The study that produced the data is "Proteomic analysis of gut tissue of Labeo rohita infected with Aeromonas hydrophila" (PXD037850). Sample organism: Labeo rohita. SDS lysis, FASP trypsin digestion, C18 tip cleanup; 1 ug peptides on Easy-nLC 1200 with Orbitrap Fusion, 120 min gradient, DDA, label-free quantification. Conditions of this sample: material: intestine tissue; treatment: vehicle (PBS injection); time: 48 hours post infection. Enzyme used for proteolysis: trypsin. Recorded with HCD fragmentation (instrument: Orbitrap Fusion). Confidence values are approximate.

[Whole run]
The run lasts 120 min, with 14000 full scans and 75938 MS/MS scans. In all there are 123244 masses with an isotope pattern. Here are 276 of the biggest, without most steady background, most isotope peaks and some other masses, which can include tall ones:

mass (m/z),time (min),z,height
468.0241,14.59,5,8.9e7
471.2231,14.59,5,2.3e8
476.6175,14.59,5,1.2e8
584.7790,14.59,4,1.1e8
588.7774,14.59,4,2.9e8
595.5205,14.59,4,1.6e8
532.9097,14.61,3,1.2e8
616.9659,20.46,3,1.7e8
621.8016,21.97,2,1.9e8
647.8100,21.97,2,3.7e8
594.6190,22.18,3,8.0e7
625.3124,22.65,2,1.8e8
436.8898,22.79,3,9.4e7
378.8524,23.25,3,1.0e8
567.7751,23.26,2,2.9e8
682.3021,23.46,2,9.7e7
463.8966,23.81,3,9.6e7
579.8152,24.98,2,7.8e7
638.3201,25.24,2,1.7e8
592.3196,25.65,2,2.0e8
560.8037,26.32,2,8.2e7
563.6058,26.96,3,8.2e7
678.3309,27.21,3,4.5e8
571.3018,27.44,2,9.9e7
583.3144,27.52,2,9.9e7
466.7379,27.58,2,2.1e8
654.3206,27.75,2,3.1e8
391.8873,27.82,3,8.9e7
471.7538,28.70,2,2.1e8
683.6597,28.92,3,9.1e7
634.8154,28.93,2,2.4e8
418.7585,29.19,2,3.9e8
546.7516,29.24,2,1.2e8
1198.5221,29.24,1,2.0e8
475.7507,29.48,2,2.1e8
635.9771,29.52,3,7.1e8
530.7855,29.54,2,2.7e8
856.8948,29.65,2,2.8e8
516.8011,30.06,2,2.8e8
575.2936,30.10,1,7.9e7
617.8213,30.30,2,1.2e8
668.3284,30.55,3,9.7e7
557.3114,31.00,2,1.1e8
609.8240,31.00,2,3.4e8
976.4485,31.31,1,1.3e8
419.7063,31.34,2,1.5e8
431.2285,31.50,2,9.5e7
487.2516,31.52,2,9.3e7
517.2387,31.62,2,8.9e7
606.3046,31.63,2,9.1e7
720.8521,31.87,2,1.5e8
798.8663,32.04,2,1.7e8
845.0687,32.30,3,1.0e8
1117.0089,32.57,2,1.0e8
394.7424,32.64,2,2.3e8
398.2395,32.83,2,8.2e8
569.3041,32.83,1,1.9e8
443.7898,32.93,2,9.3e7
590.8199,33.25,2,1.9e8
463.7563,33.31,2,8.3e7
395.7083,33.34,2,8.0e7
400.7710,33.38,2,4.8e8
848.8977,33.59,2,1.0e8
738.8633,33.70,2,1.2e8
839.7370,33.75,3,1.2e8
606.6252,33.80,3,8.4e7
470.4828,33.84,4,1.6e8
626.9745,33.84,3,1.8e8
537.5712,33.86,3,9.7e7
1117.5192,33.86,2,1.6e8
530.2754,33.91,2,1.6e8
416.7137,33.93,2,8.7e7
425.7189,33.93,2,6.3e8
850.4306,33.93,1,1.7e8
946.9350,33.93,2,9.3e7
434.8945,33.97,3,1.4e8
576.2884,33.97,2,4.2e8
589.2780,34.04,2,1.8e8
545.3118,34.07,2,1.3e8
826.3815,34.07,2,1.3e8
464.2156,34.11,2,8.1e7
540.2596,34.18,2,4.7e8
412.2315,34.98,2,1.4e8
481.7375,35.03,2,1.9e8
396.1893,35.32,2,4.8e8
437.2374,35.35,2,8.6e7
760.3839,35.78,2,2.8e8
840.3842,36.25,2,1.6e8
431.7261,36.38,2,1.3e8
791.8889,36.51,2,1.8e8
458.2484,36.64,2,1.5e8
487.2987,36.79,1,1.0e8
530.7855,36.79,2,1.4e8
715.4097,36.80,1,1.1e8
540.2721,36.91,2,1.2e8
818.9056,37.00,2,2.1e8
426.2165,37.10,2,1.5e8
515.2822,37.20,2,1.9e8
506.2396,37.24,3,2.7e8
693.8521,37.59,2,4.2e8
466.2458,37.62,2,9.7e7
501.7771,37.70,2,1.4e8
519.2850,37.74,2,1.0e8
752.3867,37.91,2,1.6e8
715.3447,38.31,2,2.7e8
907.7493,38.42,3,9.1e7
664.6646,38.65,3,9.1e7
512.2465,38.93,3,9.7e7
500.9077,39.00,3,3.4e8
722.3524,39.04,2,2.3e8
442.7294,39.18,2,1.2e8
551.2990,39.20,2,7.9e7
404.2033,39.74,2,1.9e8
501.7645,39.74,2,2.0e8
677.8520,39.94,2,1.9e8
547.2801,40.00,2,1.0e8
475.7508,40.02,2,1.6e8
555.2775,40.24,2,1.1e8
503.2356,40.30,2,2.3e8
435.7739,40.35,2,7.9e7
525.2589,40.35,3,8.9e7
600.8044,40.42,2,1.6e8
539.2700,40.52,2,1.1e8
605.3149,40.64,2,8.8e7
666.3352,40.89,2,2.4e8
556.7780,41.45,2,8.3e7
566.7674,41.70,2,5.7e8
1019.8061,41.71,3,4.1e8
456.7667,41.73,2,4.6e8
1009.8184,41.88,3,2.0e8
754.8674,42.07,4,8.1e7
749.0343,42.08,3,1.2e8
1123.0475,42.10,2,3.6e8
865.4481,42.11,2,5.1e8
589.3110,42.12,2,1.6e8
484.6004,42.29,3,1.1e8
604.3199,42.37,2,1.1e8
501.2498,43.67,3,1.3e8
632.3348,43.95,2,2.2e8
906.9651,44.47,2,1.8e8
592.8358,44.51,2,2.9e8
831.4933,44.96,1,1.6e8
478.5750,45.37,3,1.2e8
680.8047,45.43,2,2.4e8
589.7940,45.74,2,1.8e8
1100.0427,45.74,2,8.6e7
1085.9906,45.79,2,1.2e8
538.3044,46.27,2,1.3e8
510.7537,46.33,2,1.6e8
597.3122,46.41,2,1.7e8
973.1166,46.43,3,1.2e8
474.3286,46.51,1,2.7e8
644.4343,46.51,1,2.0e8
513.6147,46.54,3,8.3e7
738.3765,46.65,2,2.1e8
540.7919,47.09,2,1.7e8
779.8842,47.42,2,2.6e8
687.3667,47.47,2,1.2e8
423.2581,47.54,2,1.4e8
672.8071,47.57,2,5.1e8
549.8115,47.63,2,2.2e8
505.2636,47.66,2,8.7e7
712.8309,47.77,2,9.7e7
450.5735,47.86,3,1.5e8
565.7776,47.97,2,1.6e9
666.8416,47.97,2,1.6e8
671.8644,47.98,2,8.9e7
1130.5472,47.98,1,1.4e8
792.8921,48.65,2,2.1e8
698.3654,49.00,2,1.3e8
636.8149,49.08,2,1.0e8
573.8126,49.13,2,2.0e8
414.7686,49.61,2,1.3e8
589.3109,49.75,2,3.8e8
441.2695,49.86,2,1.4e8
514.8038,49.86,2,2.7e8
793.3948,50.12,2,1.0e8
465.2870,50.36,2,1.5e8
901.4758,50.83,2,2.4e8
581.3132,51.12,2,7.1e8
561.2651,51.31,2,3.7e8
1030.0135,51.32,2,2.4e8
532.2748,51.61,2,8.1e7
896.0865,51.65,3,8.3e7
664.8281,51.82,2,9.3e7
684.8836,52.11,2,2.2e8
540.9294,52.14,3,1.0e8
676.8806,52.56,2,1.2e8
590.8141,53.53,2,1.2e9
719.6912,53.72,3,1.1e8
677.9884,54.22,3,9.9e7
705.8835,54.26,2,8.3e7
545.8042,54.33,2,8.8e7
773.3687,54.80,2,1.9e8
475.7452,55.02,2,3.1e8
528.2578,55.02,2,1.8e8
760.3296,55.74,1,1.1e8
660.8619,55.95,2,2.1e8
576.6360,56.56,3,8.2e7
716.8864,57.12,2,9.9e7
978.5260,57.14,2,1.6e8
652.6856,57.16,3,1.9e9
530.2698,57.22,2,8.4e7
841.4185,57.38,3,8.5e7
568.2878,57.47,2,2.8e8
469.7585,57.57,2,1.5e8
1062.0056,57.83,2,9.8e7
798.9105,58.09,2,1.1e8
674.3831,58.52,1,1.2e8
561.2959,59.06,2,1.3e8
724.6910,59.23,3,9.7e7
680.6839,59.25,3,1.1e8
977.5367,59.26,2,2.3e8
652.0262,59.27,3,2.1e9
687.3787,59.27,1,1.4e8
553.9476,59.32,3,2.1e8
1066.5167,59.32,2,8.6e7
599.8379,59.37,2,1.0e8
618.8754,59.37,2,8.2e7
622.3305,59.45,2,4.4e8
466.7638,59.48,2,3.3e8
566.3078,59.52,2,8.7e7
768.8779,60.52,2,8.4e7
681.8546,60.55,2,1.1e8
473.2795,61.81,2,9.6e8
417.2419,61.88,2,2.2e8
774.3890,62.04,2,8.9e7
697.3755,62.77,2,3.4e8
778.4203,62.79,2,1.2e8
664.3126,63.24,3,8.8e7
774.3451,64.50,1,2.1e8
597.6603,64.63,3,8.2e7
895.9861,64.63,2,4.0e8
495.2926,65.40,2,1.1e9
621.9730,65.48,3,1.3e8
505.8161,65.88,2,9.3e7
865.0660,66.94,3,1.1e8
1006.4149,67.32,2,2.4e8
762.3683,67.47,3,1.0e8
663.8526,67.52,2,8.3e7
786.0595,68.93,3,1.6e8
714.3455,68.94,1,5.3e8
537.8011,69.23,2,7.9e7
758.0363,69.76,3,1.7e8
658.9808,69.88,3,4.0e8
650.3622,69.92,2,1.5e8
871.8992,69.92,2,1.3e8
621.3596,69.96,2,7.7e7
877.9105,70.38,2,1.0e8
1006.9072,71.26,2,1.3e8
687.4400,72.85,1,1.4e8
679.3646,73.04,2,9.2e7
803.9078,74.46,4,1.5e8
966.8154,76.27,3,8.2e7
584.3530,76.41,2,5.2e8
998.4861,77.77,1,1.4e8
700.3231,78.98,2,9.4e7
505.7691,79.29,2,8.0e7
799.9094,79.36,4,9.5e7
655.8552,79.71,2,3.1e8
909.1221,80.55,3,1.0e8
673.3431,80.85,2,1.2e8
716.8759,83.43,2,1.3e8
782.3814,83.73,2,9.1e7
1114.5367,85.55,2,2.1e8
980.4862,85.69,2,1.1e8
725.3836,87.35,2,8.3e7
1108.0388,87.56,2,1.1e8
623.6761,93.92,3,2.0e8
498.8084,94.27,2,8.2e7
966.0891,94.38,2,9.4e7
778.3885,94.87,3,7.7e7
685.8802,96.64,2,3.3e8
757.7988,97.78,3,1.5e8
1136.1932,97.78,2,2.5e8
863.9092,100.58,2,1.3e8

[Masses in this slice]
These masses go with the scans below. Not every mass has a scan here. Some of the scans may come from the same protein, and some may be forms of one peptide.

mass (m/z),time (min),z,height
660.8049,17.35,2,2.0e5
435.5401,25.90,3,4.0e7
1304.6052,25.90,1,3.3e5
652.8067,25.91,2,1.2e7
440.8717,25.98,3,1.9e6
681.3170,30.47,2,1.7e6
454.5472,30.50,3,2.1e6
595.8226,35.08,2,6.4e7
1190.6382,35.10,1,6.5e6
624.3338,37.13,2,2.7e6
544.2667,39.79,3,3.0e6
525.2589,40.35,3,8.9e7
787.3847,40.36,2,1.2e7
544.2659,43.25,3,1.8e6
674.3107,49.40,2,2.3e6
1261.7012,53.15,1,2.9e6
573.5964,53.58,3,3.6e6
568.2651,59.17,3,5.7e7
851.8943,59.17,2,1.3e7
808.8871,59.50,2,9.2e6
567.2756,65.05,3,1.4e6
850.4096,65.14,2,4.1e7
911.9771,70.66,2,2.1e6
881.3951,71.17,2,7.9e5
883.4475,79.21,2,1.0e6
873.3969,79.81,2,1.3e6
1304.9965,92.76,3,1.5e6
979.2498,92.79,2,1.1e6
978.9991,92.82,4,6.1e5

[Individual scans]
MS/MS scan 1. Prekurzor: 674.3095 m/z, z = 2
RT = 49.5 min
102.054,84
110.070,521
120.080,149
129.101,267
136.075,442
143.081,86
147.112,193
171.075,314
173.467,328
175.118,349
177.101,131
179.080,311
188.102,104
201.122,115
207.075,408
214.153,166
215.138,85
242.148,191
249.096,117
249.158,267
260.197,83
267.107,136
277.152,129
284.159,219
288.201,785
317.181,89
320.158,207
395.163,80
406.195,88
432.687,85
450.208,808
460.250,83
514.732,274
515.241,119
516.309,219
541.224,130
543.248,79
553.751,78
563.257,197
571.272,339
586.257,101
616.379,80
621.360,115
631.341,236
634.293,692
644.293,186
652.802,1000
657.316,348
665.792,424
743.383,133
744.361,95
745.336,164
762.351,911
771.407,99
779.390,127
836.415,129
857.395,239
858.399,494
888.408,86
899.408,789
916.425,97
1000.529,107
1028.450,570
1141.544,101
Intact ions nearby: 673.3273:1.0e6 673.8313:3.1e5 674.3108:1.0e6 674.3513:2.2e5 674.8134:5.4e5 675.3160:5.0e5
Assignment: (carb)-YLEHQAMQER
Estimated probability: 90%
Fragment assignments: 175.118 y(1) | 563.257 y(4) | 634.293 y(5) | 762.351 y(6) | 899.408 y(7) | 450.208 y(7) 2+ | 1028.450 y(8) | 514.732 y(8) 2+ | 1141.544 y(9) | 571.272 y(9) 2+ | 207.075 b(1) | 320.158 b(2) | 586.257 b(4) | 179.080 a(1) | 665.792 precursor-NH3 2+ | 249.096 int. EH-H2O | 267.107 int. EH | 395.163 int. EHQ | 102.054 Imm-E | 110.070 Imm-H | 136.075 Imm-Y

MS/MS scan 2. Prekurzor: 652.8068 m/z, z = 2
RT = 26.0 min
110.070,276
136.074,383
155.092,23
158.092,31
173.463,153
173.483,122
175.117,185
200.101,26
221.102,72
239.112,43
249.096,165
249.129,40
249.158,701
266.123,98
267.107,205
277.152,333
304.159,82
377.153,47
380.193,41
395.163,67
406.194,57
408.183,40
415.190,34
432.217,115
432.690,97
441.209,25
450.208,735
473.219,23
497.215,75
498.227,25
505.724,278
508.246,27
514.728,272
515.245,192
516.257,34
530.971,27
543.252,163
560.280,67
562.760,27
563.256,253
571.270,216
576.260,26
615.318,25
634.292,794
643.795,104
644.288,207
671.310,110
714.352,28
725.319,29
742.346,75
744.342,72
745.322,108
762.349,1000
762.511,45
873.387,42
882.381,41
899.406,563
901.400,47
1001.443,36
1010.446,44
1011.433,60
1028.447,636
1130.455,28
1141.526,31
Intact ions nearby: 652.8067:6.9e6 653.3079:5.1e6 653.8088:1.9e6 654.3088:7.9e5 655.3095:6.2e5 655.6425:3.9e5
Against scan 1, this peptide measures about 43.01 Da lighter. Shared peaks include scan 1's y(5), y(6), y(7), y(7) 2+, y(8), y(8) 2+, y(9) and y(9) 2+. Shifted by that mass: scan 1's b(2) to 277.152, b(4) to 543.252.
Assignment: YLEHQAMQER
Estimated probability: 99%
Fragment assignments: 175.117 y(1) | 304.159 y(2) | 432.217 y(3) | 563.256 y(4) | 634.292 y(5) | 762.349 y(6) | 899.406 y(7) | 450.208 y(7) 2+ | 1028.447 y(8) | 514.728 y(8) 2+ | 1141.526 y(9) | 571.270 y(9) 2+ | 277.152 b(2) | 406.194 b(3) | 543.252 b(4) | 671.310 b(5) | 742.346 b(6) | 873.387 b(7) | 1001.443 b(8) | 158.092 y(1)-NH3 | 415.190 y(3)-NH3 | 744.342 y(6)-H2O | 745.322 y(6)-NH3 | 882.381 y(7)-NH3 | 1010.446 y(8)-H2O | 505.724 y(8)-H2O 2+ | 562.760 y(9)-NH3 2+ | 725.319 b(6)-NH3 | 249.158 a(2) | 714.352 a(6) | 643.795 precursor-H2O 2+ | 644.288 precursor-NH3 2+ | 200.101 int. QA | 239.112 int. EH-CO | 249.096 int. EH-H2O | 266.123 int. HQ | 267.107 int. EH | 377.153 int. EHQ-H2O | 380.193 int. LEH | 395.163 int. EHQ | 508.246 int. LEHQ | 110.070 Imm-H | 136.074 Imm-Y

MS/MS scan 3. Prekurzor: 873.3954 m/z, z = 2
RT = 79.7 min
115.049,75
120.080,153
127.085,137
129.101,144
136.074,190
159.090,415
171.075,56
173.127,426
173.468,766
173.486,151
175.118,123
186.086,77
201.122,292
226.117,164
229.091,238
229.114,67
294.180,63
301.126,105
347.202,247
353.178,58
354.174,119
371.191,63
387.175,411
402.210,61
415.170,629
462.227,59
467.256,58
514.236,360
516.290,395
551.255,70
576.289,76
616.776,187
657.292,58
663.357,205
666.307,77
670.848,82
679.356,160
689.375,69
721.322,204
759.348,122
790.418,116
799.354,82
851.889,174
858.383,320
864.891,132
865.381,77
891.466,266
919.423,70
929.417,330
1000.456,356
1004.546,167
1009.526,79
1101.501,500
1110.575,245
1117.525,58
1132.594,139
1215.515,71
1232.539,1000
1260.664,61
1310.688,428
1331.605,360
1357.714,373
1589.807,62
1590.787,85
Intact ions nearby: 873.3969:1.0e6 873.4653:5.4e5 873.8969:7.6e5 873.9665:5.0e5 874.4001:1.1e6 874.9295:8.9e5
Assignment: (carb)-ANWVMTAAHC(cam)VDTAR
Estimated probability: 90%
Fragment assignments: 175.118 y(1) | 347.202 y(3) | 462.227 y(4) | 721.322 y(6) | 858.383 y(7) | 929.417 y(8) | 1000.456 y(9) | 1101.501 y(10) | 551.255 y(10) 2+ | 1232.539 y(11) | 616.776 y(11) 2+ | 1331.605 y(12) | 666.307 y(12) 2+ | 759.348 y(13) 2+ | 115.049 b(1) | 229.091 b(2) | 415.170 b(3) | 514.236 b(4) | 1215.515 y(11)-NH3 | 799.354 b(7)-H2O | 387.175 a(3) | 301.126 int. NW | 159.090 Imm-W

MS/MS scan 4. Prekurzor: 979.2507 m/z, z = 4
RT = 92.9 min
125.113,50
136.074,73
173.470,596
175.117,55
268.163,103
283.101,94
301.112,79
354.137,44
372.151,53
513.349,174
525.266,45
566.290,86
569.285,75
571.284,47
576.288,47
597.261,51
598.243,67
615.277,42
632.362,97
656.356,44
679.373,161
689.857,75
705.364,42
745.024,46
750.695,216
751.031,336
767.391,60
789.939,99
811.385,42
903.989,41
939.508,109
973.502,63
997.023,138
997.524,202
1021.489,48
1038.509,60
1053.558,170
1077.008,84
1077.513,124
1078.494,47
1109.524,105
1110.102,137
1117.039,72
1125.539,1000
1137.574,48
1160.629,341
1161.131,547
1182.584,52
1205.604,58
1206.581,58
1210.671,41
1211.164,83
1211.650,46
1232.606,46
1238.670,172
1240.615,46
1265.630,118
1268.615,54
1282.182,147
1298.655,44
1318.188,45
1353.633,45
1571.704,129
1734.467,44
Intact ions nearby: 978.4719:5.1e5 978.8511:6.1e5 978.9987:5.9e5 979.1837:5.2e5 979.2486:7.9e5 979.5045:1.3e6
Assignment: LSTSATLNSYVQLATLPPSGQVLPHNNPC(cam)YITGWGR via the M+1 peak
Estimated probability: 90%
Fragment assignments: 175.117 y(1) | 576.288 y(5) | 1109.524 y(9) | 1571.704 y(13) | 1077.008 y(19) 2+ | 1125.539 y(20) 2+ | 750.695 y(20) 3+ | 1232.606 y(22) 2+ | 1038.509 b(10) | 1137.574 b(11) | 1265.630 b(12) | 1117.039 y(20)-NH3 2+ | 656.356 b(7)-H2O | 1021.489 b(10)-NH3 | 566.290 int. PPSGQV | 136.074 Imm-Y | 751.031 y(20) 3+ 13C | 1077.513 y(19) 2+ 13C

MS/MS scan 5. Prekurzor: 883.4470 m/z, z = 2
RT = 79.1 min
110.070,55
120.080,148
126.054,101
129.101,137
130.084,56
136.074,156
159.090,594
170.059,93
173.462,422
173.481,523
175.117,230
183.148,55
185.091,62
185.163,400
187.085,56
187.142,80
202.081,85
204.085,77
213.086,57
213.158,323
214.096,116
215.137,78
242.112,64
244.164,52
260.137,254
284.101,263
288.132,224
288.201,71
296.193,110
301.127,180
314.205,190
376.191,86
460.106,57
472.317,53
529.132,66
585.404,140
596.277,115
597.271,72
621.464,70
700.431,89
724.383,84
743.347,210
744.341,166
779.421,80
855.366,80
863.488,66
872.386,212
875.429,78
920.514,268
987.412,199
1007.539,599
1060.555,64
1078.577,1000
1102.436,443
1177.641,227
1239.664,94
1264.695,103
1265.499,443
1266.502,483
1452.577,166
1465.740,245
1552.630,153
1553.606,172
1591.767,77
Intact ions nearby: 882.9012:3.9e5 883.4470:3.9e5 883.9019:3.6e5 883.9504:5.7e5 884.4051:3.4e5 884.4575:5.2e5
Assignment: WNSNSVASGYDIALLR
Estimated probability: 99%
Fragment assignments: 175.117 y(1) | 288.201 y(2) | 472.317 y(4) | 585.404 y(5) | 700.431 y(6) | 863.488 y(7) | 920.514 y(8) | 1007.539 y(9) | 1078.577 y(10) | 1177.641 y(11) | 1264.695 y(12) | 1465.740 y(14) | 301.127 b(2) | 1591.767 b(15) | 1060.555 y(10)-H2O | 724.383 y(14)-H2O 2+ | 284.101 b(2)-NH3 | 136.074 Imm-Y | 159.090 Imm-W

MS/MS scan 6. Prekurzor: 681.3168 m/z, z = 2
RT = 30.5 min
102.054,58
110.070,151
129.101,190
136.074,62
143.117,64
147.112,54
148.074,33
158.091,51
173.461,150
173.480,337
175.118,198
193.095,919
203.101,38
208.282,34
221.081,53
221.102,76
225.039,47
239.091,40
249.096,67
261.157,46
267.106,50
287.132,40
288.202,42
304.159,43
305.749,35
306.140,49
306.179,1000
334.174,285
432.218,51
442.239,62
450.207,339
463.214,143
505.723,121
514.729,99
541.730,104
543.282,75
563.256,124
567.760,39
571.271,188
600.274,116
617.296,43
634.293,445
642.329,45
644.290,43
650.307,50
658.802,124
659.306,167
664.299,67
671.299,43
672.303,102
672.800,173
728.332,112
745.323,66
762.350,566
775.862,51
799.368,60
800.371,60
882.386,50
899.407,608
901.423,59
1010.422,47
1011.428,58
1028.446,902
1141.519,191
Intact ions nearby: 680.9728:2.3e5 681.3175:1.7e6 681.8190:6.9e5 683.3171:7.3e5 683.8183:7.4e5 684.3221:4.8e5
Compared with scan 2, the neutral mass is about 57.02 Da heavier. The peaks in common include scan 2's y(4), y(5), y(6), y(7), y(7) 2+, y(8), y(8) 2+ and y(9) 2+. Shifted by that mass: that scan's b(2) to 334.174, b(3) to 463.214, b(4) to 600.274, b(5) to 728.332, b(6) to 799.368.
Assignment: (cam)-YLEHQAMQER
Estimated probability: 90%
Fragment assignments: 175.118 y(1) | 304.159 y(2) | 432.218 y(3) | 563.256 y(4) | 634.293 y(5) | 762.350 y(6) | 899.407 y(7) | 450.207 y(7) 2+ | 1028.446 y(8) | 514.729 y(8) 2+ | 571.271 y(9) 2+ | 334.174 b(2) | 463.214 b(3) | 600.274 b(4) | 728.332 b(5) | 799.368 b(6) | 158.091 y(1)-NH3 | 287.132 y(2)-NH3 | 745.323 y(6)-NH3 | 882.386 y(7)-NH3 | 1011.428 y(8)-NH3 | 505.723 y(8)-H2O 2+ | 193.095 a(1) | 306.179 a(2) | 672.303 precursor-H2O 2+ | 672.800 precursor-NH3 2+ | 249.096 int. EH-H2O | 267.106 int. EH | 102.054 Imm-E | 110.070 Imm-H | 136.074 Imm-Y | 800.371 b(6) 13C

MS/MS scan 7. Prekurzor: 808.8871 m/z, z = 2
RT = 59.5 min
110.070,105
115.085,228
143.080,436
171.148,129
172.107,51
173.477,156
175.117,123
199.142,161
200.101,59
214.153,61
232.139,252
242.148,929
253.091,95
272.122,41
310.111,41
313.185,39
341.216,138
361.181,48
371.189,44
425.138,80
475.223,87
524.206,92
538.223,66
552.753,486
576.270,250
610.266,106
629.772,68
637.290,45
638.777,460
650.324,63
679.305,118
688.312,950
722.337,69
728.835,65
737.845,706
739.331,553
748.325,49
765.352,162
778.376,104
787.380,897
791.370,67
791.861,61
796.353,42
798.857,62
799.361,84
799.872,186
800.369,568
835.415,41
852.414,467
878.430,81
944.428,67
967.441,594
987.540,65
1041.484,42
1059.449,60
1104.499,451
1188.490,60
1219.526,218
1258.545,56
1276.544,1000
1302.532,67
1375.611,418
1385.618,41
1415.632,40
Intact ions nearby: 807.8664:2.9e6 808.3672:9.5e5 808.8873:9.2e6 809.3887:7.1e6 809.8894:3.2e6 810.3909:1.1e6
Assignment: (carb)-VVVGDHDIYTNEGR
Estimated probability: 90%
Fragment assignments: 175.117 y(1) | 232.139 y(2) | 361.181 y(3) | 475.223 y(4) | 576.270 y(5) | 739.331 y(6) | 852.414 y(7) | 967.441 y(8) | 1104.499 y(9) | 552.753 y(9) 2+ | 1219.526 y(10) | 610.266 y(10) 2+ | 1276.544 y(11) | 638.777 y(11) 2+ | 1375.611 y(12) | 688.312 y(12) 2+ | 737.845 y(13) 2+ | 143.080 b(1) | 242.148 b(2) | 341.216 b(3) | 650.324 b(6) | 765.352 b(7) | 878.430 b(8) | 1041.484 b(9) | 1385.618 b(12) | 1258.545 y(11)-H2O | 629.772 y(11)-H2O 2+ | 679.305 y(12)-H2O 2+ | 728.835 y(13)-H2O 2+ | 115.085 a(1) | 214.153 a(2) | 799.872 precursor-H2O 2+ | 800.369 precursor-NH3 2+ | 171.148 int. VV-CO | 199.142 int. VV | 253.091 int. DH | 272.122 int. VGD | 310.111 int. GDH | 371.189 int. VVGD | 425.138 int. GDHD | 110.070 Imm-H

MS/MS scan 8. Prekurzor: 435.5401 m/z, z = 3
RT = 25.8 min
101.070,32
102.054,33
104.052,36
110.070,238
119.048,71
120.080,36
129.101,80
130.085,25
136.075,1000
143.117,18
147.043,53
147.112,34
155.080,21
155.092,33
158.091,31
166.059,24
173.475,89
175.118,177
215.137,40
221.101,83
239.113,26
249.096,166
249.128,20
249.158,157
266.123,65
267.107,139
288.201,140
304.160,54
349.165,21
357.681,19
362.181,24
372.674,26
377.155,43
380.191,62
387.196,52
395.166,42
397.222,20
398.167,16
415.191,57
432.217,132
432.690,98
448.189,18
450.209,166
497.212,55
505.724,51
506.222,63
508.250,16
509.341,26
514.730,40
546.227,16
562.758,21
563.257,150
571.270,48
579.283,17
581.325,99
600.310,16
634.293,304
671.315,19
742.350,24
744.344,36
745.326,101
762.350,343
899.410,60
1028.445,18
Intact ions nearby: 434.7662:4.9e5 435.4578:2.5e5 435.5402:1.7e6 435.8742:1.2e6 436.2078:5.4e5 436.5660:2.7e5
The same neutral mass as scan 2, at another charge and at about the same time. Shared peaks include scan 2's y(4), y(5), y(6), y(7), y(7) 2+, y(8), y(8) 2+ and y(9) 2+.
Assignment: YLEHQAMQER
Estimated probability: 99%
Fragment assignments: 175.118 y(1) | 304.160 y(2) | 432.217 y(3) | 563.257 y(4) | 634.293 y(5) | 762.350 y(6) | 899.410 y(7) | 450.209 y(7) 2+ | 1028.445 y(8) | 514.730 y(8) 2+ | 571.270 y(9) 2+ | 671.315 b(5) | 742.350 b(6) | 158.091 y(1)-NH3 | 415.191 y(3)-NH3 | 546.227 y(4)-NH3 | 744.344 y(6)-H2O | 745.326 y(6)-NH3 | 372.674 y(6)-H2O 2+ | 505.724 y(8)-H2O 2+ | 562.758 y(9)-NH3 2+ | 249.158 a(2) | 239.113 int. EH-CO | 249.096 int. EH-H2O | 266.123 int. HQ | 267.107 int. EH | 362.181 int. LEH-H2O | 377.155 int. EHQ-H2O | 380.191 int. LEH | 395.166 int. EHQ | 508.250 int. LEHQ | 101.070 Imm-Q | 102.054 Imm-E | 104.052 Imm-M | 110.070 Imm-H | 136.075 Imm-Y | 506.222 y(8)-H2O 2+ 13C

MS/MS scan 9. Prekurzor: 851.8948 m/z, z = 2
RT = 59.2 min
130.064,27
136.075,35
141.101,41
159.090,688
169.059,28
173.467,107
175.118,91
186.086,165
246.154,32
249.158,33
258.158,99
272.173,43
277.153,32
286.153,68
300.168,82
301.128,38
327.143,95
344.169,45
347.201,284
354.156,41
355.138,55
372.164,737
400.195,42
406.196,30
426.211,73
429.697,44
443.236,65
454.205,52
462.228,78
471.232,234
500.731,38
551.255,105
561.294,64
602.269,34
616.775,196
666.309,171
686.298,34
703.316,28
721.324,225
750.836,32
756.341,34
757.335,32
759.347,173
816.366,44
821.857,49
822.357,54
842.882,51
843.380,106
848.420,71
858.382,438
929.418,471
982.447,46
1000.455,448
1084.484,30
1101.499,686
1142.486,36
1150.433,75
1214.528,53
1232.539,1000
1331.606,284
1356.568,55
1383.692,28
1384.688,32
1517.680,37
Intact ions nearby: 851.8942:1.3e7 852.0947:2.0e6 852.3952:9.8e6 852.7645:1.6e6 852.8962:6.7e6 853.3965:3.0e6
Against scan 3, this peptide measures about 43.00 Da lighter. The peaks in common include scan 3's y(9), y(10), y(10) 2+, y(11), y(11) 2+, y(12), y(12) 2+ and y(13) 2+. Moved by the same mass: that scan's b(2) to 186.086, b(3) to 372.164, b(4) to 471.232.
Assignment: ANWVMTAAHC(cam)VDTAR
Estimated probability: 99%
Fragment assignments: 175.118 y(1) | 246.154 y(2) | 347.201 y(3) | 462.228 y(4) | 561.294 y(5) | 721.324 y(6) | 858.382 y(7) | 429.697 y(7) 2+ | 929.418 y(8) | 1000.455 y(9) | 500.731 y(9) 2+ | 1101.499 y(10) | 551.255 y(10) 2+ | 1232.539 y(11) | 616.775 y(11) 2+ | 1331.606 y(12) | 666.309 y(12) 2+ | 1517.680 y(13) | 759.347 y(13) 2+ | 816.366 y(14) 2+ | 186.086 b(2) | 372.164 b(3) | 471.232 b(4) | 602.269 b(5) | 703.316 b(6) | 982.447 b(9) | 1142.486 b(10) | 1356.568 b(12) | 1084.484 y(10)-NH3 | 1214.528 y(11)-H2O | 750.836 y(13)-NH3 2+ | 169.059 b(2)-NH3 | 354.156 b(3)-H2O | 355.138 b(3)-NH3 | 454.205 b(4)-NH3 | 686.298 b(6)-NH3 | 756.341 b(7)-H2O | 757.335 b(7)-NH3 | 344.169 a(3) | 443.236 a(4) | 842.882 precursor-H2O 2+ | 843.380 precursor-NH3 2+ | 258.158 int. WV-CO | 286.153 int. WV | 301.128 int. NW | 400.195 int. NWV | 159.090 Imm-W

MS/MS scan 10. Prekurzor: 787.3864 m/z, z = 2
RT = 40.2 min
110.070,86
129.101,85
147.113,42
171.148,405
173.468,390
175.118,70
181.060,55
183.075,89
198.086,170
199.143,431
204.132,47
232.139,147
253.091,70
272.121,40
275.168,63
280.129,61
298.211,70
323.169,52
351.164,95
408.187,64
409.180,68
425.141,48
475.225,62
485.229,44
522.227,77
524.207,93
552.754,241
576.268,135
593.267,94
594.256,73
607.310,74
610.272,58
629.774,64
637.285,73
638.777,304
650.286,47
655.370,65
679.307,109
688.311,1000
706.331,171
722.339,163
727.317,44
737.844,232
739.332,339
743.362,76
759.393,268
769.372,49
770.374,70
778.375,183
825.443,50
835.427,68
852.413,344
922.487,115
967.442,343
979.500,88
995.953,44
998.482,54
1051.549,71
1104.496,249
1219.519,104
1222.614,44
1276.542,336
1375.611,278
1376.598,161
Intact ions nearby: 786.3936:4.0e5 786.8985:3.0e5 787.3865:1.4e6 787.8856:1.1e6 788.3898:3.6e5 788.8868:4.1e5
Compared with scan 7, this peptide measures about 43.00 Da lighter. Recurring here: that scan's y(9) 2+, y(10), y(10) 2+, y(11), y(11) 2+, y(12), y(12) 2+ and y(13) 2+. Moved by the same mass: scan 7's b(2) to 199.143, b(3) to 298.211, b(6) to 607.310, b(7) to 722.339, b(8) to 835.427.
Assignment: VVVGDHDIYTNEGR
Estimated probability: 99%
Fragment assignments: 175.118 y(1) | 232.139 y(2) | 475.225 y(4) | 576.268 y(5) | 739.332 y(6) | 852.413 y(7) | 967.442 y(8) | 1104.496 y(9) | 552.754 y(9) 2+ | 1219.519 y(10) | 610.272 y(10) 2+ | 1276.542 y(11) | 638.777 y(11) 2+ | 1375.611 y(12) | 688.311 y(12) 2+ | 737.844 y(13) 2+ | 199.143 b(2) | 298.211 b(3) | 607.310 b(6) | 722.339 b(7) | 835.427 b(8) | 998.482 b(9) | 629.774 y(11)-H2O 2+ | 679.307 y(12)-H2O 2+ | 171.148 a(2) | 778.375 precursor-H2O 2+ | 253.091 int. DH | 272.121 int. VGD | 409.180 int. VGDH | 425.141 int. GDHD | 110.070 Imm-H

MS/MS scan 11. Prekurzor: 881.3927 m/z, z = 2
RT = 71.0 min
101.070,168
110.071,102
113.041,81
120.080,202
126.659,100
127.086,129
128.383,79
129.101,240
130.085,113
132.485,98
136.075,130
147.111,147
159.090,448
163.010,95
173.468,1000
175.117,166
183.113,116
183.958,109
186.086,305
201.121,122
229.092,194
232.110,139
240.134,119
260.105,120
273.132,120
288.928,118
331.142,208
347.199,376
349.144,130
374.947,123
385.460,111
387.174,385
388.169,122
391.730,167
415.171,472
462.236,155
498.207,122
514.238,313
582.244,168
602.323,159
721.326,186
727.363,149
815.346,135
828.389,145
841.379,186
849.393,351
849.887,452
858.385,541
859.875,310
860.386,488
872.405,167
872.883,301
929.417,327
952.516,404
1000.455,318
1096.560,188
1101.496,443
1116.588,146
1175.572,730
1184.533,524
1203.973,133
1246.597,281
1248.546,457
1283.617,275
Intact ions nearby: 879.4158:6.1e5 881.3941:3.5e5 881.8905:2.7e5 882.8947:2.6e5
Compared with scan 3, this peptide measures about 15.99 Da heavier. Recurring here: scan 3's y(1), y(3), y(4), y(6), y(7), y(8), y(9) and y(10). Moved by the same mass: scan 3's y(11) to 1248.546.
Assignment: (carb)-ANWVM(ox)TAAHC(cam)VDTAR
Estimated probability: 85%
Fragment assignments: 175.117 y(1) | 347.199 y(3) | 462.236 y(4) | 721.326 y(6) | 858.385 y(7) | 929.417 y(8) | 1000.455 y(9) | 1101.496 y(10) | 1248.546 y(11) | 229.092 b(2) | 415.171 b(3) | 514.238 b(4) | 1184.533 y(11)-CH4SO | 815.346 b(7)-H2O | 387.174 a(3) | 849.393 precursor-CH4SO 2+ | 872.883 precursor-NH3 2+ | 110.071 Imm-H | 159.090 Imm-W | 849.887 precursor-CH4SO 2+ 13C

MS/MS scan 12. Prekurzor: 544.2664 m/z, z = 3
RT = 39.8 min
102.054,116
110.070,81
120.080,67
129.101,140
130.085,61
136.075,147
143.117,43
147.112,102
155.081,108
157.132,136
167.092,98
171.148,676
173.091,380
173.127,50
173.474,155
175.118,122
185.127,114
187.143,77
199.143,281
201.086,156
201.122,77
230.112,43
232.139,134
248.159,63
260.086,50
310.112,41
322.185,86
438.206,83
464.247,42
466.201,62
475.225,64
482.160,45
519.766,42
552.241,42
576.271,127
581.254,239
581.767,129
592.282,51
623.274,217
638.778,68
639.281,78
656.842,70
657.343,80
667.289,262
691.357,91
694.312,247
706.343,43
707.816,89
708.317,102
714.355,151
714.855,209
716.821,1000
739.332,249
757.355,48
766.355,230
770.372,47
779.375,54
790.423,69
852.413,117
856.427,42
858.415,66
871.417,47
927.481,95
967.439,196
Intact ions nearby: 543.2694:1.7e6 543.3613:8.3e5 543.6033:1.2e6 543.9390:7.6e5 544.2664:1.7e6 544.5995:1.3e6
Compared with scan 10, this peptide measures about 57.02 Da heavier. Recurring here: that scan's b(2), y(1), y(2), y(4), y(5), y(6), y(7) and y(8). Shifted by that mass, divided by the ion's charge: scan 10's y(10) 2+ to 638.778, y(11) 2+ to 667.289, y(12) 2+ to 716.821, y(13) 2+ to 766.355.
Assignment: VVVGDH(cam)DIYTNEGR
Estimated probability: 70%
Fragment assignments: 175.118 y(1) | 232.139 y(2) | 475.225 y(4) | 576.271 y(5) | 739.332 y(6) | 852.413 y(7) | 967.439 y(8) | 638.778 y(10) 2+ | 667.289 y(11) 2+ | 716.821 y(12) 2+ | 766.355 y(13) 2+ | 199.143 b(2) | 707.816 y(12)-H2O 2+ | 757.355 y(13)-H2O 2+ | 171.148 a(2) | 310.112 int. DH(cam) | 466.201 int. VGDH(cam) | 482.160 int. GDH(cam)D | 102.054 Imm-E | 110.070 Imm-H | 136.075 Imm-Y | 639.281 y(10) 2+ 13C | 708.317 y(12)-H2O 2+ 13C

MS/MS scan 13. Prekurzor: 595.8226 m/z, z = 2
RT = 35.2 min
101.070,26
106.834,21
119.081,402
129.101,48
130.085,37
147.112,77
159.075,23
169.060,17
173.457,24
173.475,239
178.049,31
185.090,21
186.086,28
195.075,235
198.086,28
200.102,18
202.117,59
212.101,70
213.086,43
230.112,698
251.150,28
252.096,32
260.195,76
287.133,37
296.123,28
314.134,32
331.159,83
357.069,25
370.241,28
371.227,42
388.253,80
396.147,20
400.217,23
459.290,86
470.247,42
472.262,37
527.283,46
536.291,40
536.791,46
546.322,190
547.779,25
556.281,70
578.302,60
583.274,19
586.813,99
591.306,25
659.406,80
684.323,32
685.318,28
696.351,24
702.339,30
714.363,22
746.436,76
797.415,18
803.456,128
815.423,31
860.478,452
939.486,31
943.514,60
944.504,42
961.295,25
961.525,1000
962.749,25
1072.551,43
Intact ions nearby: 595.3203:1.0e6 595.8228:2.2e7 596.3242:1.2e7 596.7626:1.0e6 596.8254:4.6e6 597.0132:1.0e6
Assignment: TQTGGSLSAQLK
Estimated probability: 99%
Fragment assignments: 147.112 y(1) | 260.195 y(2) | 388.253 y(3) | 459.290 y(4) | 546.322 y(5) | 659.406 y(6) | 746.436 y(7) | 803.456 y(8) | 860.478 y(9) | 961.525 y(10) | 230.112 b(2) | 331.159 b(3) | 129.101 y(1)-H2O | 130.085 y(1)-NH3 | 370.241 y(3)-H2O | 371.227 y(3)-NH3 | 943.514 y(10)-H2O | 944.504 y(10)-NH3 | 472.262 y(10)-H2O 2+ | 1072.551 y(11)-NH3 | 536.291 y(11)-H2O 2+ | 212.101 b(2)-H2O | 213.086 b(2)-NH3 | 314.134 b(3)-NH3 | 202.117 a(2) | 586.813 precursor-H2O 2+ | 159.075 int. TG | 200.102 int. AQ | 287.133 int. QTG | 400.217 int. LSAQ | 101.070 Imm-Q | 536.791 y(11)-H2O 2+ 13C

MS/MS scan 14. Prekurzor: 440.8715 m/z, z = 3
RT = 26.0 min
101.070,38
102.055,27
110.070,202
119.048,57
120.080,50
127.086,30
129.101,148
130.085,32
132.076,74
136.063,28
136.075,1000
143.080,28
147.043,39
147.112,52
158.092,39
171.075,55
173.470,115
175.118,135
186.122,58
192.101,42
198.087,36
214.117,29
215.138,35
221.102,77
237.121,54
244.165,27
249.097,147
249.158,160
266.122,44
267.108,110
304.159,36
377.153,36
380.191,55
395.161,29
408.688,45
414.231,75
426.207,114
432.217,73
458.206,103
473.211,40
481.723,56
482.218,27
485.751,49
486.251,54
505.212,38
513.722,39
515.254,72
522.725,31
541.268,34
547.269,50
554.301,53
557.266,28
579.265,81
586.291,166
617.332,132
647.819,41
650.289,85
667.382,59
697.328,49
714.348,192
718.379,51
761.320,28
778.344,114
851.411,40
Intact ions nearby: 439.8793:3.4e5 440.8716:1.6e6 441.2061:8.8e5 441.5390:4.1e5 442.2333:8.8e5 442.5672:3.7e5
Compared with scan 2, this peptide measures about 15.99 Da heavier. Recurring here: scan 2's y(1), y(2) and y(3). Moved by the same mass, divided by the ion's charge: scan 2's y(5) to 650.289, y(6) to 778.344, y(7) 2+ to 458.206, y(8) 2+ to 522.725, y(9) 2+ to 579.265.
Assignment: YLEHQAM(ox)QER
Estimated probability: 99%
Fragment assignments: 175.118 y(1) | 304.159 y(2) | 432.217 y(3) | 650.289 y(5) | 778.344 y(6) | 458.206 y(7) 2+ | 522.725 y(8) 2+ | 579.265 y(9) 2+ | 158.092 y(1)-NH3 | 515.254 y(4)-CH4SO | 586.291 y(5)-CH4SO | 714.348 y(6)-CH4SO | 761.320 y(6)-NH3 | 851.411 y(7)-CH4SO | 426.207 y(7)-CH4SO 2+ | 513.722 y(8)-H2O 2+ | 547.269 y(9)-CH4SO 2+ | 249.158 a(2) | 249.097 int. EH-H2O | 266.122 int. HQ | 267.108 int. EH | 380.191 int. LEH | 101.070 Imm-Q | 102.055 Imm-E | 110.070 Imm-H | 136.075 Imm-Y

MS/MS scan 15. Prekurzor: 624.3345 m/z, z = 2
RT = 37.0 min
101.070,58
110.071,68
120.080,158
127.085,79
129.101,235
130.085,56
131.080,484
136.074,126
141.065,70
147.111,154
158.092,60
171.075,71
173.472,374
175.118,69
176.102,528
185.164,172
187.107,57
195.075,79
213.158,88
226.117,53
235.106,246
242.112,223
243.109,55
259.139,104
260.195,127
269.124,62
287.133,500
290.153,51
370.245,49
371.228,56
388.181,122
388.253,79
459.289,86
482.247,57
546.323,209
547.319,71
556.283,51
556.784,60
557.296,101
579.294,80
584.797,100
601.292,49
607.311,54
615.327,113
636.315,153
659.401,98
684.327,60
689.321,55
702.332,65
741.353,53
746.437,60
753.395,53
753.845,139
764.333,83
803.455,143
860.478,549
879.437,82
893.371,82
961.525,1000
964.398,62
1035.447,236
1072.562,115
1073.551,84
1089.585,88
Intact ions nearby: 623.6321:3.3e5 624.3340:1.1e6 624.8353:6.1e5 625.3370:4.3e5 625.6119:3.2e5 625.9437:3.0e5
Against scan 13, this peptide measures about 57.02 Da heavier. The peaks in common include scan 13's y(3), y(4), y(5), y(6), y(7), y(8), y(9) and y(10). Shifted by that mass: that scan's b(2) to 287.133, b(3) to 388.181.
Assignment: (cam)-TQTGGSLSAQLK
Estimated probability: 85%
Fragment assignments: 147.111 y(1) | 260.195 y(2) | 388.253 y(3) | 459.289 y(4) | 546.323 y(5) | 659.401 y(6) | 746.437 y(7) | 803.455 y(8) | 860.478 y(9) | 961.525 y(10) | 1089.585 y(11) | 287.133 b(2) | 388.181 b(3) | 702.332 b(7) | 129.101 y(1)-H2O | 130.085 y(1)-NH3 | 370.245 y(3)-H2O | 371.228 y(3)-NH3 | 1072.562 y(11)-NH3 | 269.124 b(2)-H2O | 684.327 b(7)-H2O | 131.080 a(1) | 259.139 a(2) | 615.327 precursor-H2O 2+ | 101.070 Imm-Q

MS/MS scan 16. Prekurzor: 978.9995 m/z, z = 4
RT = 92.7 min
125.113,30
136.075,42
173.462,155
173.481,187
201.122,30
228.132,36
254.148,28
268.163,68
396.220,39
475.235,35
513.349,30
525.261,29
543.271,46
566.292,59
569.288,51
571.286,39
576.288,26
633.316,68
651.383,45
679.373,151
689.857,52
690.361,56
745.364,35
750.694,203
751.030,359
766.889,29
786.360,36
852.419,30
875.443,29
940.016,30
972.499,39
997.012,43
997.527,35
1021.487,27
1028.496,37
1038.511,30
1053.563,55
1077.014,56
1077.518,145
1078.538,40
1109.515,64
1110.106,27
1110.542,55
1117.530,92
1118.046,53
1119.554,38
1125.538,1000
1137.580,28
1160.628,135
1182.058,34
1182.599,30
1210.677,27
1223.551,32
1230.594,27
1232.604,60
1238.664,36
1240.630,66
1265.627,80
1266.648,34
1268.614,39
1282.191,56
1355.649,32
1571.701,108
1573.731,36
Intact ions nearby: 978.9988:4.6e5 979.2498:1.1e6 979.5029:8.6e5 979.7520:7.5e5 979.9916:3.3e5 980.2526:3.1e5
Assignment: LSTSATLNSYVQLATLPPSGQVLPHNNPC(cam)YITGWGR
Estimated probability: 90%
Fragment assignments: 475.235 y(4) | 576.288 y(5) | 852.419 y(7) | 1109.515 y(9) | 1223.551 y(10) | 1571.701 y(13) | 786.360 y(13) 2+ | 1028.496 y(18) 2+ | 1077.014 y(19) 2+ | 1125.538 y(20) 2+ | 750.694 y(20) 3+ | 1232.604 y(22) 2+ | 201.122 b(2) | 875.443 b(9) | 1038.511 b(10) | 1137.580 b(11) | 1265.627 b(12) | 543.271 b(6)-H2O | 1021.487 b(10)-NH3 | 1119.554 b(11)-H2O | 228.132 int. LN | 566.292 int. PPSGQV | 136.075 Imm-Y | 751.030 y(20) 3+ 13C

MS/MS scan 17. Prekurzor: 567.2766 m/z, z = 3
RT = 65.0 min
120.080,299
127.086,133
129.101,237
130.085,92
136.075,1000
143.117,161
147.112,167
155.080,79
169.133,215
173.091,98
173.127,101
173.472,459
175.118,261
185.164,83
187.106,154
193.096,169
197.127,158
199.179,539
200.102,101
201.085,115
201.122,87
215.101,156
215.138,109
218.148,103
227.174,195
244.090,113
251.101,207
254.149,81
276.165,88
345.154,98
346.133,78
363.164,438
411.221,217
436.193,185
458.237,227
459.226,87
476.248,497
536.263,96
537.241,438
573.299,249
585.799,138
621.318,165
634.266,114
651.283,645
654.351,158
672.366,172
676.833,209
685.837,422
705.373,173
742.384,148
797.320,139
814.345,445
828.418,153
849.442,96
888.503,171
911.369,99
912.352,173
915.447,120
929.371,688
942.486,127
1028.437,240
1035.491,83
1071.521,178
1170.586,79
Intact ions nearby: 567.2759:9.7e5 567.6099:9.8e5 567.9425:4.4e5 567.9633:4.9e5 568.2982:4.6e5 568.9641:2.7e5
Assignment: QAYLPVVDYNTC(cam)TR
Estimated probability: 99%
Fragment assignments: 175.118 y(1) | 276.165 y(2) | 436.193 y(3) | 537.241 y(4) | 651.283 y(5) | 814.345 y(6) | 929.371 y(7) | 1028.437 y(8) | 200.102 b(2) | 363.164 b(3) | 476.248 b(4) | 573.299 b(5) | 672.366 b(6) | 797.320 y(6)-NH3 | 911.369 y(7)-H2O | 912.352 y(7)-NH3 | 345.154 b(3)-H2O | 458.237 b(4)-H2O | 654.351 b(6)-H2O | 169.133 int. PV-CO | 187.106 int. VD-CO | 197.127 int. PV | 215.101 int. VD | 411.221 int. PVVD | 136.075 Imm-Y

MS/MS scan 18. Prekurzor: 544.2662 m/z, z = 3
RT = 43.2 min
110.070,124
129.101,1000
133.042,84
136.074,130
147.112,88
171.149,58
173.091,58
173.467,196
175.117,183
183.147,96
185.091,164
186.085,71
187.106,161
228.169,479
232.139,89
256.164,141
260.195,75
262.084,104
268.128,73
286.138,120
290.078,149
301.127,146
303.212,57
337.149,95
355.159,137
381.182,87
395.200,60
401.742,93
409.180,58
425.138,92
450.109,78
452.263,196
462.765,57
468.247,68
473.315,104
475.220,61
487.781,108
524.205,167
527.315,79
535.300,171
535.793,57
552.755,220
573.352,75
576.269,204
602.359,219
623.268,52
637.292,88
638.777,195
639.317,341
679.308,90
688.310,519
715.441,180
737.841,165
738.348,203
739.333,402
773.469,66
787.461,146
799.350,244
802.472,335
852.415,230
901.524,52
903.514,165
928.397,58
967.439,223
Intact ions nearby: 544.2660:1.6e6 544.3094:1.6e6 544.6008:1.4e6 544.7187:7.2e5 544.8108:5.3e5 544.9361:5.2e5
Against scan 10, the neutral mass is about 57.02 Da heavier. The peaks in common include scan 10's y(5), y(6), y(7), y(8), y(9) 2+, y(11) 2+, y(12) 2+ and y(13) 2+. Shifted by that mass: scan 10's b(2) to 256.164.
Assignment: (cam)-VVVGDHDIYTNEGR
Estimated probability: 80%
Fragment assignments: 175.117 y(1) | 232.139 y(2) | 475.220 y(4) | 576.269 y(5) | 739.333 y(6) | 852.415 y(7) | 967.439 y(8) | 552.755 y(9) 2+ | 638.777 y(11) 2+ | 688.310 y(12) 2+ | 737.841 y(13) 2+ | 256.164 b(2) | 679.308 y(12)-H2O 2+ | 381.182 b(7)-H2O 2+ | 129.101 a(1) | 228.169 a(2) | 409.180 int. VGDH | 425.138 int. GDHD | 110.070 Imm-H | 136.074 Imm-Y | 738.348 y(13) 2+ 13C

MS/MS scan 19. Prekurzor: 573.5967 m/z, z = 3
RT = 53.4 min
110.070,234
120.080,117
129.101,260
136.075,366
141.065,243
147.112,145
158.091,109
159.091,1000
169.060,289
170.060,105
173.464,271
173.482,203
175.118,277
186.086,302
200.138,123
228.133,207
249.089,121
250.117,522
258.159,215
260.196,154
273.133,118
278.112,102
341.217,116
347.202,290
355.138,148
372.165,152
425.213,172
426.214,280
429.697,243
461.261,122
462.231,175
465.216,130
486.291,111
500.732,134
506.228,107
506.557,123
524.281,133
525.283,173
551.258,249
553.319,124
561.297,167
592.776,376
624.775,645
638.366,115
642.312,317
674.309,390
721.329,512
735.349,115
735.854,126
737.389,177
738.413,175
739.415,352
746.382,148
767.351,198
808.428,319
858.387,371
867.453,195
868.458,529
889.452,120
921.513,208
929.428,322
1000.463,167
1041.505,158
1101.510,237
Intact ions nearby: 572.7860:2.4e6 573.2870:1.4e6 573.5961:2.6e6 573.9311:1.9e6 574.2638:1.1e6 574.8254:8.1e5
Compared with scan 9, this peptide measures about 15.99 Da heavier. Shared peaks include that scan's y(6), y(7), y(7) 2+, y(8), y(9), y(9) 2+, y(10) and y(10) 2+. Moved by the same mass, divided by the ion's charge: that scan's y(11) 2+ to 624.775, y(12) 2+ to 674.309, y(13) 2+ to 767.351.
Assignment: ANWVM(ox)TAAHC(cam)VDTAR
Estimated probability: 99%
Fragment assignments: 175.118 y(1) | 347.202 y(3) | 462.231 y(4) | 561.297 y(5) | 721.329 y(6) | 858.387 y(7) | 429.697 y(7) 2+ | 929.428 y(8) | 465.216 y(8) 2+ | 1000.463 y(9) | 500.732 y(9) 2+ | 1101.510 y(10) | 551.258 y(10) 2+ | 624.775 y(11) 2+ | 674.309 y(12) 2+ | 767.351 y(13) 2+ | 186.086 b(2) | 372.165 b(3) | 592.776 y(11)-CH4SO 2+ | 642.312 y(12)-CH4SO 2+ | 735.349 y(13)-CH4SO 2+ | 169.060 b(2)-NH3 | 355.138 b(3)-NH3 | 158.091 a(2) | 249.089 int. M(ox)T | 110.070 Imm-H | 159.091 Imm-W | 735.854 y(13)-CH4SO 2+ 13C

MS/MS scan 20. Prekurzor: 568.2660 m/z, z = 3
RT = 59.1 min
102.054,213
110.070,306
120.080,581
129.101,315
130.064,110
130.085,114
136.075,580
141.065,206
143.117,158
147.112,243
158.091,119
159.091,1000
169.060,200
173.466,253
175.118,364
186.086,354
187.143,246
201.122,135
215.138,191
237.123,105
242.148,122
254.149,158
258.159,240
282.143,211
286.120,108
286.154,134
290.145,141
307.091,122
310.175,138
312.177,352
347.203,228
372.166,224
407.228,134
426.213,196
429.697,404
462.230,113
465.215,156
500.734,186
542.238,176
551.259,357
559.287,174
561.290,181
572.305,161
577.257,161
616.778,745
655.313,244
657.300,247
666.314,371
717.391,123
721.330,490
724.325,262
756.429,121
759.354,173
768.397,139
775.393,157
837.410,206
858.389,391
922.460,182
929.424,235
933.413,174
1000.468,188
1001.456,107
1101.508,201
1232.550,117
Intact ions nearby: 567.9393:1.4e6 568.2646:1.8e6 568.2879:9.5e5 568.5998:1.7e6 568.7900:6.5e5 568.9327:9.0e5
Same neutral mass as scan 9, at another charge and at about the same time. Recurring here: scan 9's y(9), y(9) 2+, y(10), y(10) 2+, y(11), y(11) 2+, y(12) 2+ and y(13) 2+.
Assignment: ANWVMTAAHC(cam)VDTAR
Estimated probability: 99%
Fragment assignments: 175.118 y(1) | 347.203 y(3) | 462.230 y(4) | 721.330 y(6) | 858.389 y(7) | 429.697 y(7) 2+ | 929.424 y(8) | 465.215 y(8) 2+ | 1000.468 y(9) | 500.734 y(9) 2+ | 1101.508 y(10) | 551.259 y(10) 2+ | 1232.550 y(11) | 616.778 y(11) 2+ | 666.314 y(12) 2+ | 759.354 y(13) 2+ | 186.086 b(2) | 372.166 b(3) | 657.300 y(12)-H2O 2+ | 169.060 b(2)-NH3 | 158.091 a(2) | 258.159 int. WV-CO | 286.154 int. WV | 110.070 Imm-H | 159.091 Imm-W

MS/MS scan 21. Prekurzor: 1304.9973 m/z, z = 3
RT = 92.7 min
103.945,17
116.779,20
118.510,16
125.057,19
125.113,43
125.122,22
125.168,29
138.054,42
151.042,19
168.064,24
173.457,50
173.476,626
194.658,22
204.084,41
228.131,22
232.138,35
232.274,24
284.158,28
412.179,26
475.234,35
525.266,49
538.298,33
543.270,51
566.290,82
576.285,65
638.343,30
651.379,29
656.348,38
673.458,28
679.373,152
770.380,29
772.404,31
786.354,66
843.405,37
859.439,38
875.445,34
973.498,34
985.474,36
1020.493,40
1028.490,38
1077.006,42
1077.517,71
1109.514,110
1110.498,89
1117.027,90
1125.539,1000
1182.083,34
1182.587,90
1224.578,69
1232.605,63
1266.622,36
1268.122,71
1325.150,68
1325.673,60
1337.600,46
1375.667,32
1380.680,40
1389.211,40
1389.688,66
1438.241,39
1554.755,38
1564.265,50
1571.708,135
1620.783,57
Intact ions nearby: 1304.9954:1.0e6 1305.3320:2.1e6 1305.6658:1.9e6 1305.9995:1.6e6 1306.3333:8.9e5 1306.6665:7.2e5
Same neutral mass as scan 16, in a different charge state and at about the same time. Recurring here: that scan's y(5), y(9), y(13), y(13) 2+, y(18) 2+, y(19) 2+, y(20) 2+ and y(22) 2+.
Assignment: LSTSATLNSYVQLATLPPSGQVLPHNNPC(cam)YITGWGR
Estimated probability: 90%
Fragment assignments: 232.138 y(2) | 475.234 y(4) | 576.285 y(5) | 1109.514 y(9) | 1337.600 y(11) | 1571.708 y(13) | 786.354 y(13) 2+ | 1028.490 y(18) 2+ | 1077.006 y(19) 2+ | 1125.539 y(20) 2+ | 1182.083 y(21) 2+ | 1232.605 y(22) 2+ | 1268.122 y(23) 2+ | 1438.241 y(26) 2+ | 875.445 b(9) | 1117.027 y(20)-NH3 2+ | 1554.755 y(28)-NH3 2+ | 284.158 b(3)-H2O | 543.270 b(6)-H2O | 1020.493 b(10)-H2O | 228.131 int. LN | 566.290 int. PPSGQV | 1077.517 y(19) 2+ 13C | 1182.587 y(21) 2+ 13C

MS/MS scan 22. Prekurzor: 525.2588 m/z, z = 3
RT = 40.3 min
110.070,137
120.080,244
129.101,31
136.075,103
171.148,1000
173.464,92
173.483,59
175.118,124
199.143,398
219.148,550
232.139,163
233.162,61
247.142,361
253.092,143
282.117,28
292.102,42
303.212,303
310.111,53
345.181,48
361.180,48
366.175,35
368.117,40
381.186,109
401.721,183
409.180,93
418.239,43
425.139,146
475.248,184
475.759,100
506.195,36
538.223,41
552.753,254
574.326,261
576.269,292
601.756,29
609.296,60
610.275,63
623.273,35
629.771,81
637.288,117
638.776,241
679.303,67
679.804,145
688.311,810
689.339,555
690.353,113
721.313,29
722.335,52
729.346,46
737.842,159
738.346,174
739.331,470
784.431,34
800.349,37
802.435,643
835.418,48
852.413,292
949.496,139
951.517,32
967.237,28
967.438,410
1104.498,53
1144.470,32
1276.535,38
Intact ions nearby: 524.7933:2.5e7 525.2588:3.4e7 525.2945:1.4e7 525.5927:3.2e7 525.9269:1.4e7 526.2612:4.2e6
The same neutral mass as scan 10, in a different charge state and at about the same time. Shared peaks include that scan's y(7), y(8), y(9), y(9) 2+, y(11), y(11) 2+, y(12) 2+ and y(13) 2+.
Assignment: VVVGDHDIYTNEGR
Estimated probability: 99%
Fragment assignments: 175.118 y(1) | 232.139 y(2) | 361.180 y(3) | 576.269 y(5) | 739.331 y(6) | 852.413 y(7) | 967.438 y(8) | 1104.498 y(9) | 552.753 y(9) 2+ | 1276.535 y(11) | 638.776 y(11) 2+ | 688.311 y(12) 2+ | 737.842 y(13) 2+ | 199.143 b(2) | 722.335 b(7) | 835.418 b(8) | 601.756 y(10)-NH3 2+ | 629.771 y(11)-H2O 2+ | 679.303 y(12)-H2O 2+ | 171.148 a(2) | 253.092 int. DH | 310.111 int. GDH | 366.175 int. HDI | 368.117 int. DHD | 409.180 int. VGDH | 425.139 int. GDHD | 110.070 Imm-H | 136.075 Imm-Y | 738.346 y(13) 2+ 13C

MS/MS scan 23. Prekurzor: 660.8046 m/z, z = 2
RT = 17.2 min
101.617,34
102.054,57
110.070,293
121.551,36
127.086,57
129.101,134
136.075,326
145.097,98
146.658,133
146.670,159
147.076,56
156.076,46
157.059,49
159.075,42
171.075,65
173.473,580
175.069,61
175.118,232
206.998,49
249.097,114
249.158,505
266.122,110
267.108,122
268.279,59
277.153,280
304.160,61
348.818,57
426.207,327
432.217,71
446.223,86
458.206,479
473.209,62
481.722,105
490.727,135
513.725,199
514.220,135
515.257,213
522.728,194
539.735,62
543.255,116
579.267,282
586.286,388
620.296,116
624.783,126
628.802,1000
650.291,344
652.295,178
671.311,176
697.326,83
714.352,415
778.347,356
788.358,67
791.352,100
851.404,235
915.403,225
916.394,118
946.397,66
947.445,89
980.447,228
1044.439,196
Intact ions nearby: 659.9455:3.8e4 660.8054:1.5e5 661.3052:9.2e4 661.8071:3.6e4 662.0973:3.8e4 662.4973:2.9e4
The same neutral mass as scan 14, in a different charge state, but 9 min earlier. Shared peaks include that scan's y(1), y(2), y(3), y(5), y(6), y(7) 2+, y(8) 2+ and y(9) 2+.
Assignment: YLEHQAM(ox)QER
Estimated probability: 99%
Fragment assignments: 175.118 y(1) | 304.160 y(2) | 432.217 y(3) | 650.291 y(5) | 778.347 y(6) | 915.403 y(7) | 458.206 y(7) 2+ | 1044.439 y(8) | 522.728 y(8) 2+ | 579.267 y(9) 2+ | 277.153 b(2) | 543.255 b(4) | 671.311 b(5) | 714.352 y(6)-CH4SO | 851.404 y(7)-CH4SO | 426.207 y(7)-CH4SO 2+ | 980.447 y(8)-CH4SO | 490.727 y(8)-CH4SO 2+ | 513.725 y(8)-H2O 2+ | 249.158 a(2) | 515.257 a(4) | 628.802 precursor-CH4SO 2+ | 249.097 int. EH-H2O | 266.122 int. HQ | 267.108 int. EH | 102.054 Imm-E | 110.070 Imm-H | 136.075 Imm-Y

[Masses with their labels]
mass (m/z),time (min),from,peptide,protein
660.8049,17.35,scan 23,YLEHQAM(ox)QER,pancreatic elastase (A0A498NIE7)
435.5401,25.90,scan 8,YLEHQAMQER,pancreatic elastase (A0A498NIE7)
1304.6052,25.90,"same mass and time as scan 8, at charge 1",YLEHQAMQER,pancreatic elastase (A0A498NIE7)
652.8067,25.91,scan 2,YLEHQAMQER,pancreatic elastase (A0A498NIE7)
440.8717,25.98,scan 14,YLEHQAM(ox)QER,pancreatic elastase (A0A498NIE7)
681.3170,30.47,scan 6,(cam)-YLEHQAMQER,pancreatic elastase (A0A498NIE7)
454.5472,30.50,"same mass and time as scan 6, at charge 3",(cam)-YLEHQAMQER,pancreatic elastase (A0A498NIE7)
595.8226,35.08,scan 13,TQTGGSLSAQLK,pancreatic elastase (A0A498NIE7)
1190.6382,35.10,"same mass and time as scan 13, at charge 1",TQTGGSLSAQLK,pancreatic elastase (A0A498NIE7)
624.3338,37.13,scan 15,(cam)-TQTGGSLSAQLK,pancreatic elastase (A0A498NIE7)
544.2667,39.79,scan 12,VVVGDH(cam)DIYTNEGR (uncertain),"pancreatic elastase (A0A498NIE7), if the peptide is right"
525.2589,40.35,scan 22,VVVGDHDIYTNEGR,pancreatic elastase (A0A498NIE7)
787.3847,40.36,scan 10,VVVGDHDIYTNEGR,pancreatic elastase (A0A498NIE7)
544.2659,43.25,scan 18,(cam)-VVVGDHDIYTNEGR (uncertain),"pancreatic elastase (A0A498NIE7), if the peptide is right"
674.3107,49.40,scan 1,(carb)-YLEHQAMQER,pancreatic elastase (A0A498NIE7)
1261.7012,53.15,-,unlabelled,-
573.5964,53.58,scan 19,ANWVM(ox)TAAHC(cam)VDTAR,pancreatic elastase (A0A498NIE7)
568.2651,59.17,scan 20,ANWVMTAAHC(cam)VDTAR,pancreatic elastase (A0A498NIE7)
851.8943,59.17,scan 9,ANWVMTAAHC(cam)VDTAR,pancreatic elastase (A0A498NIE7)
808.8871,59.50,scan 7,(carb)-VVVGDHDIYTNEGR,pancreatic elastase (A0A498NIE7)
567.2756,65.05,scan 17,QAYLPVVDYNTC(cam)TR,pancreatic elastase (A0A498NIE7)
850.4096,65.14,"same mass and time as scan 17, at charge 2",QAYLPVVDYNTC(cam)TR,pancreatic elastase (A0A498NIE7)
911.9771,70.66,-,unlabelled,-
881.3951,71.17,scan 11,(carb)-ANWVM(ox)TAAHC(cam)VDTAR,pancreatic elastase (A0A498NIE7)
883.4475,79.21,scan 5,WNSNSVASGYDIALLR,pancreatic elastase (A0A498NIE7)
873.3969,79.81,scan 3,(carb)-ANWVMTAAHC(cam)VDTAR,pancreatic elastase (A0A498NIE7)
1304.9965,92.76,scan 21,LSTSATLNSYVQLATLPPSGQVLPHNNPC(cam)YITGWGR,pancreatic elastase (A0A498NIE7)
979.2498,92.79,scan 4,LSTSATLNSYVQLATLPPSGQVLPHNNPC(cam)YITGWGR via the M+1 peak,pancreatic elastase (A0A498NIE7)
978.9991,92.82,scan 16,LSTSATLNSYVQLATLPPSGQVLPHNNPC(cam)YITGWGR,pancreatic elastase (A0A498NIE7)

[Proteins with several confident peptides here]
- Scans 1, 2, 3, 4, 5, 6, 7, 8, 9, 10, 11, 13, 14, 15, 16, 17, 19, 20, 21, 22 and 23: 7 peptides of pancreatic elastase (ROHU_002227, A0A498NIE7). These scans cover residues 20-29, 66-80, 84-97 and 112-189 of its 266 residues. Scans 12 and 18 may belong here too.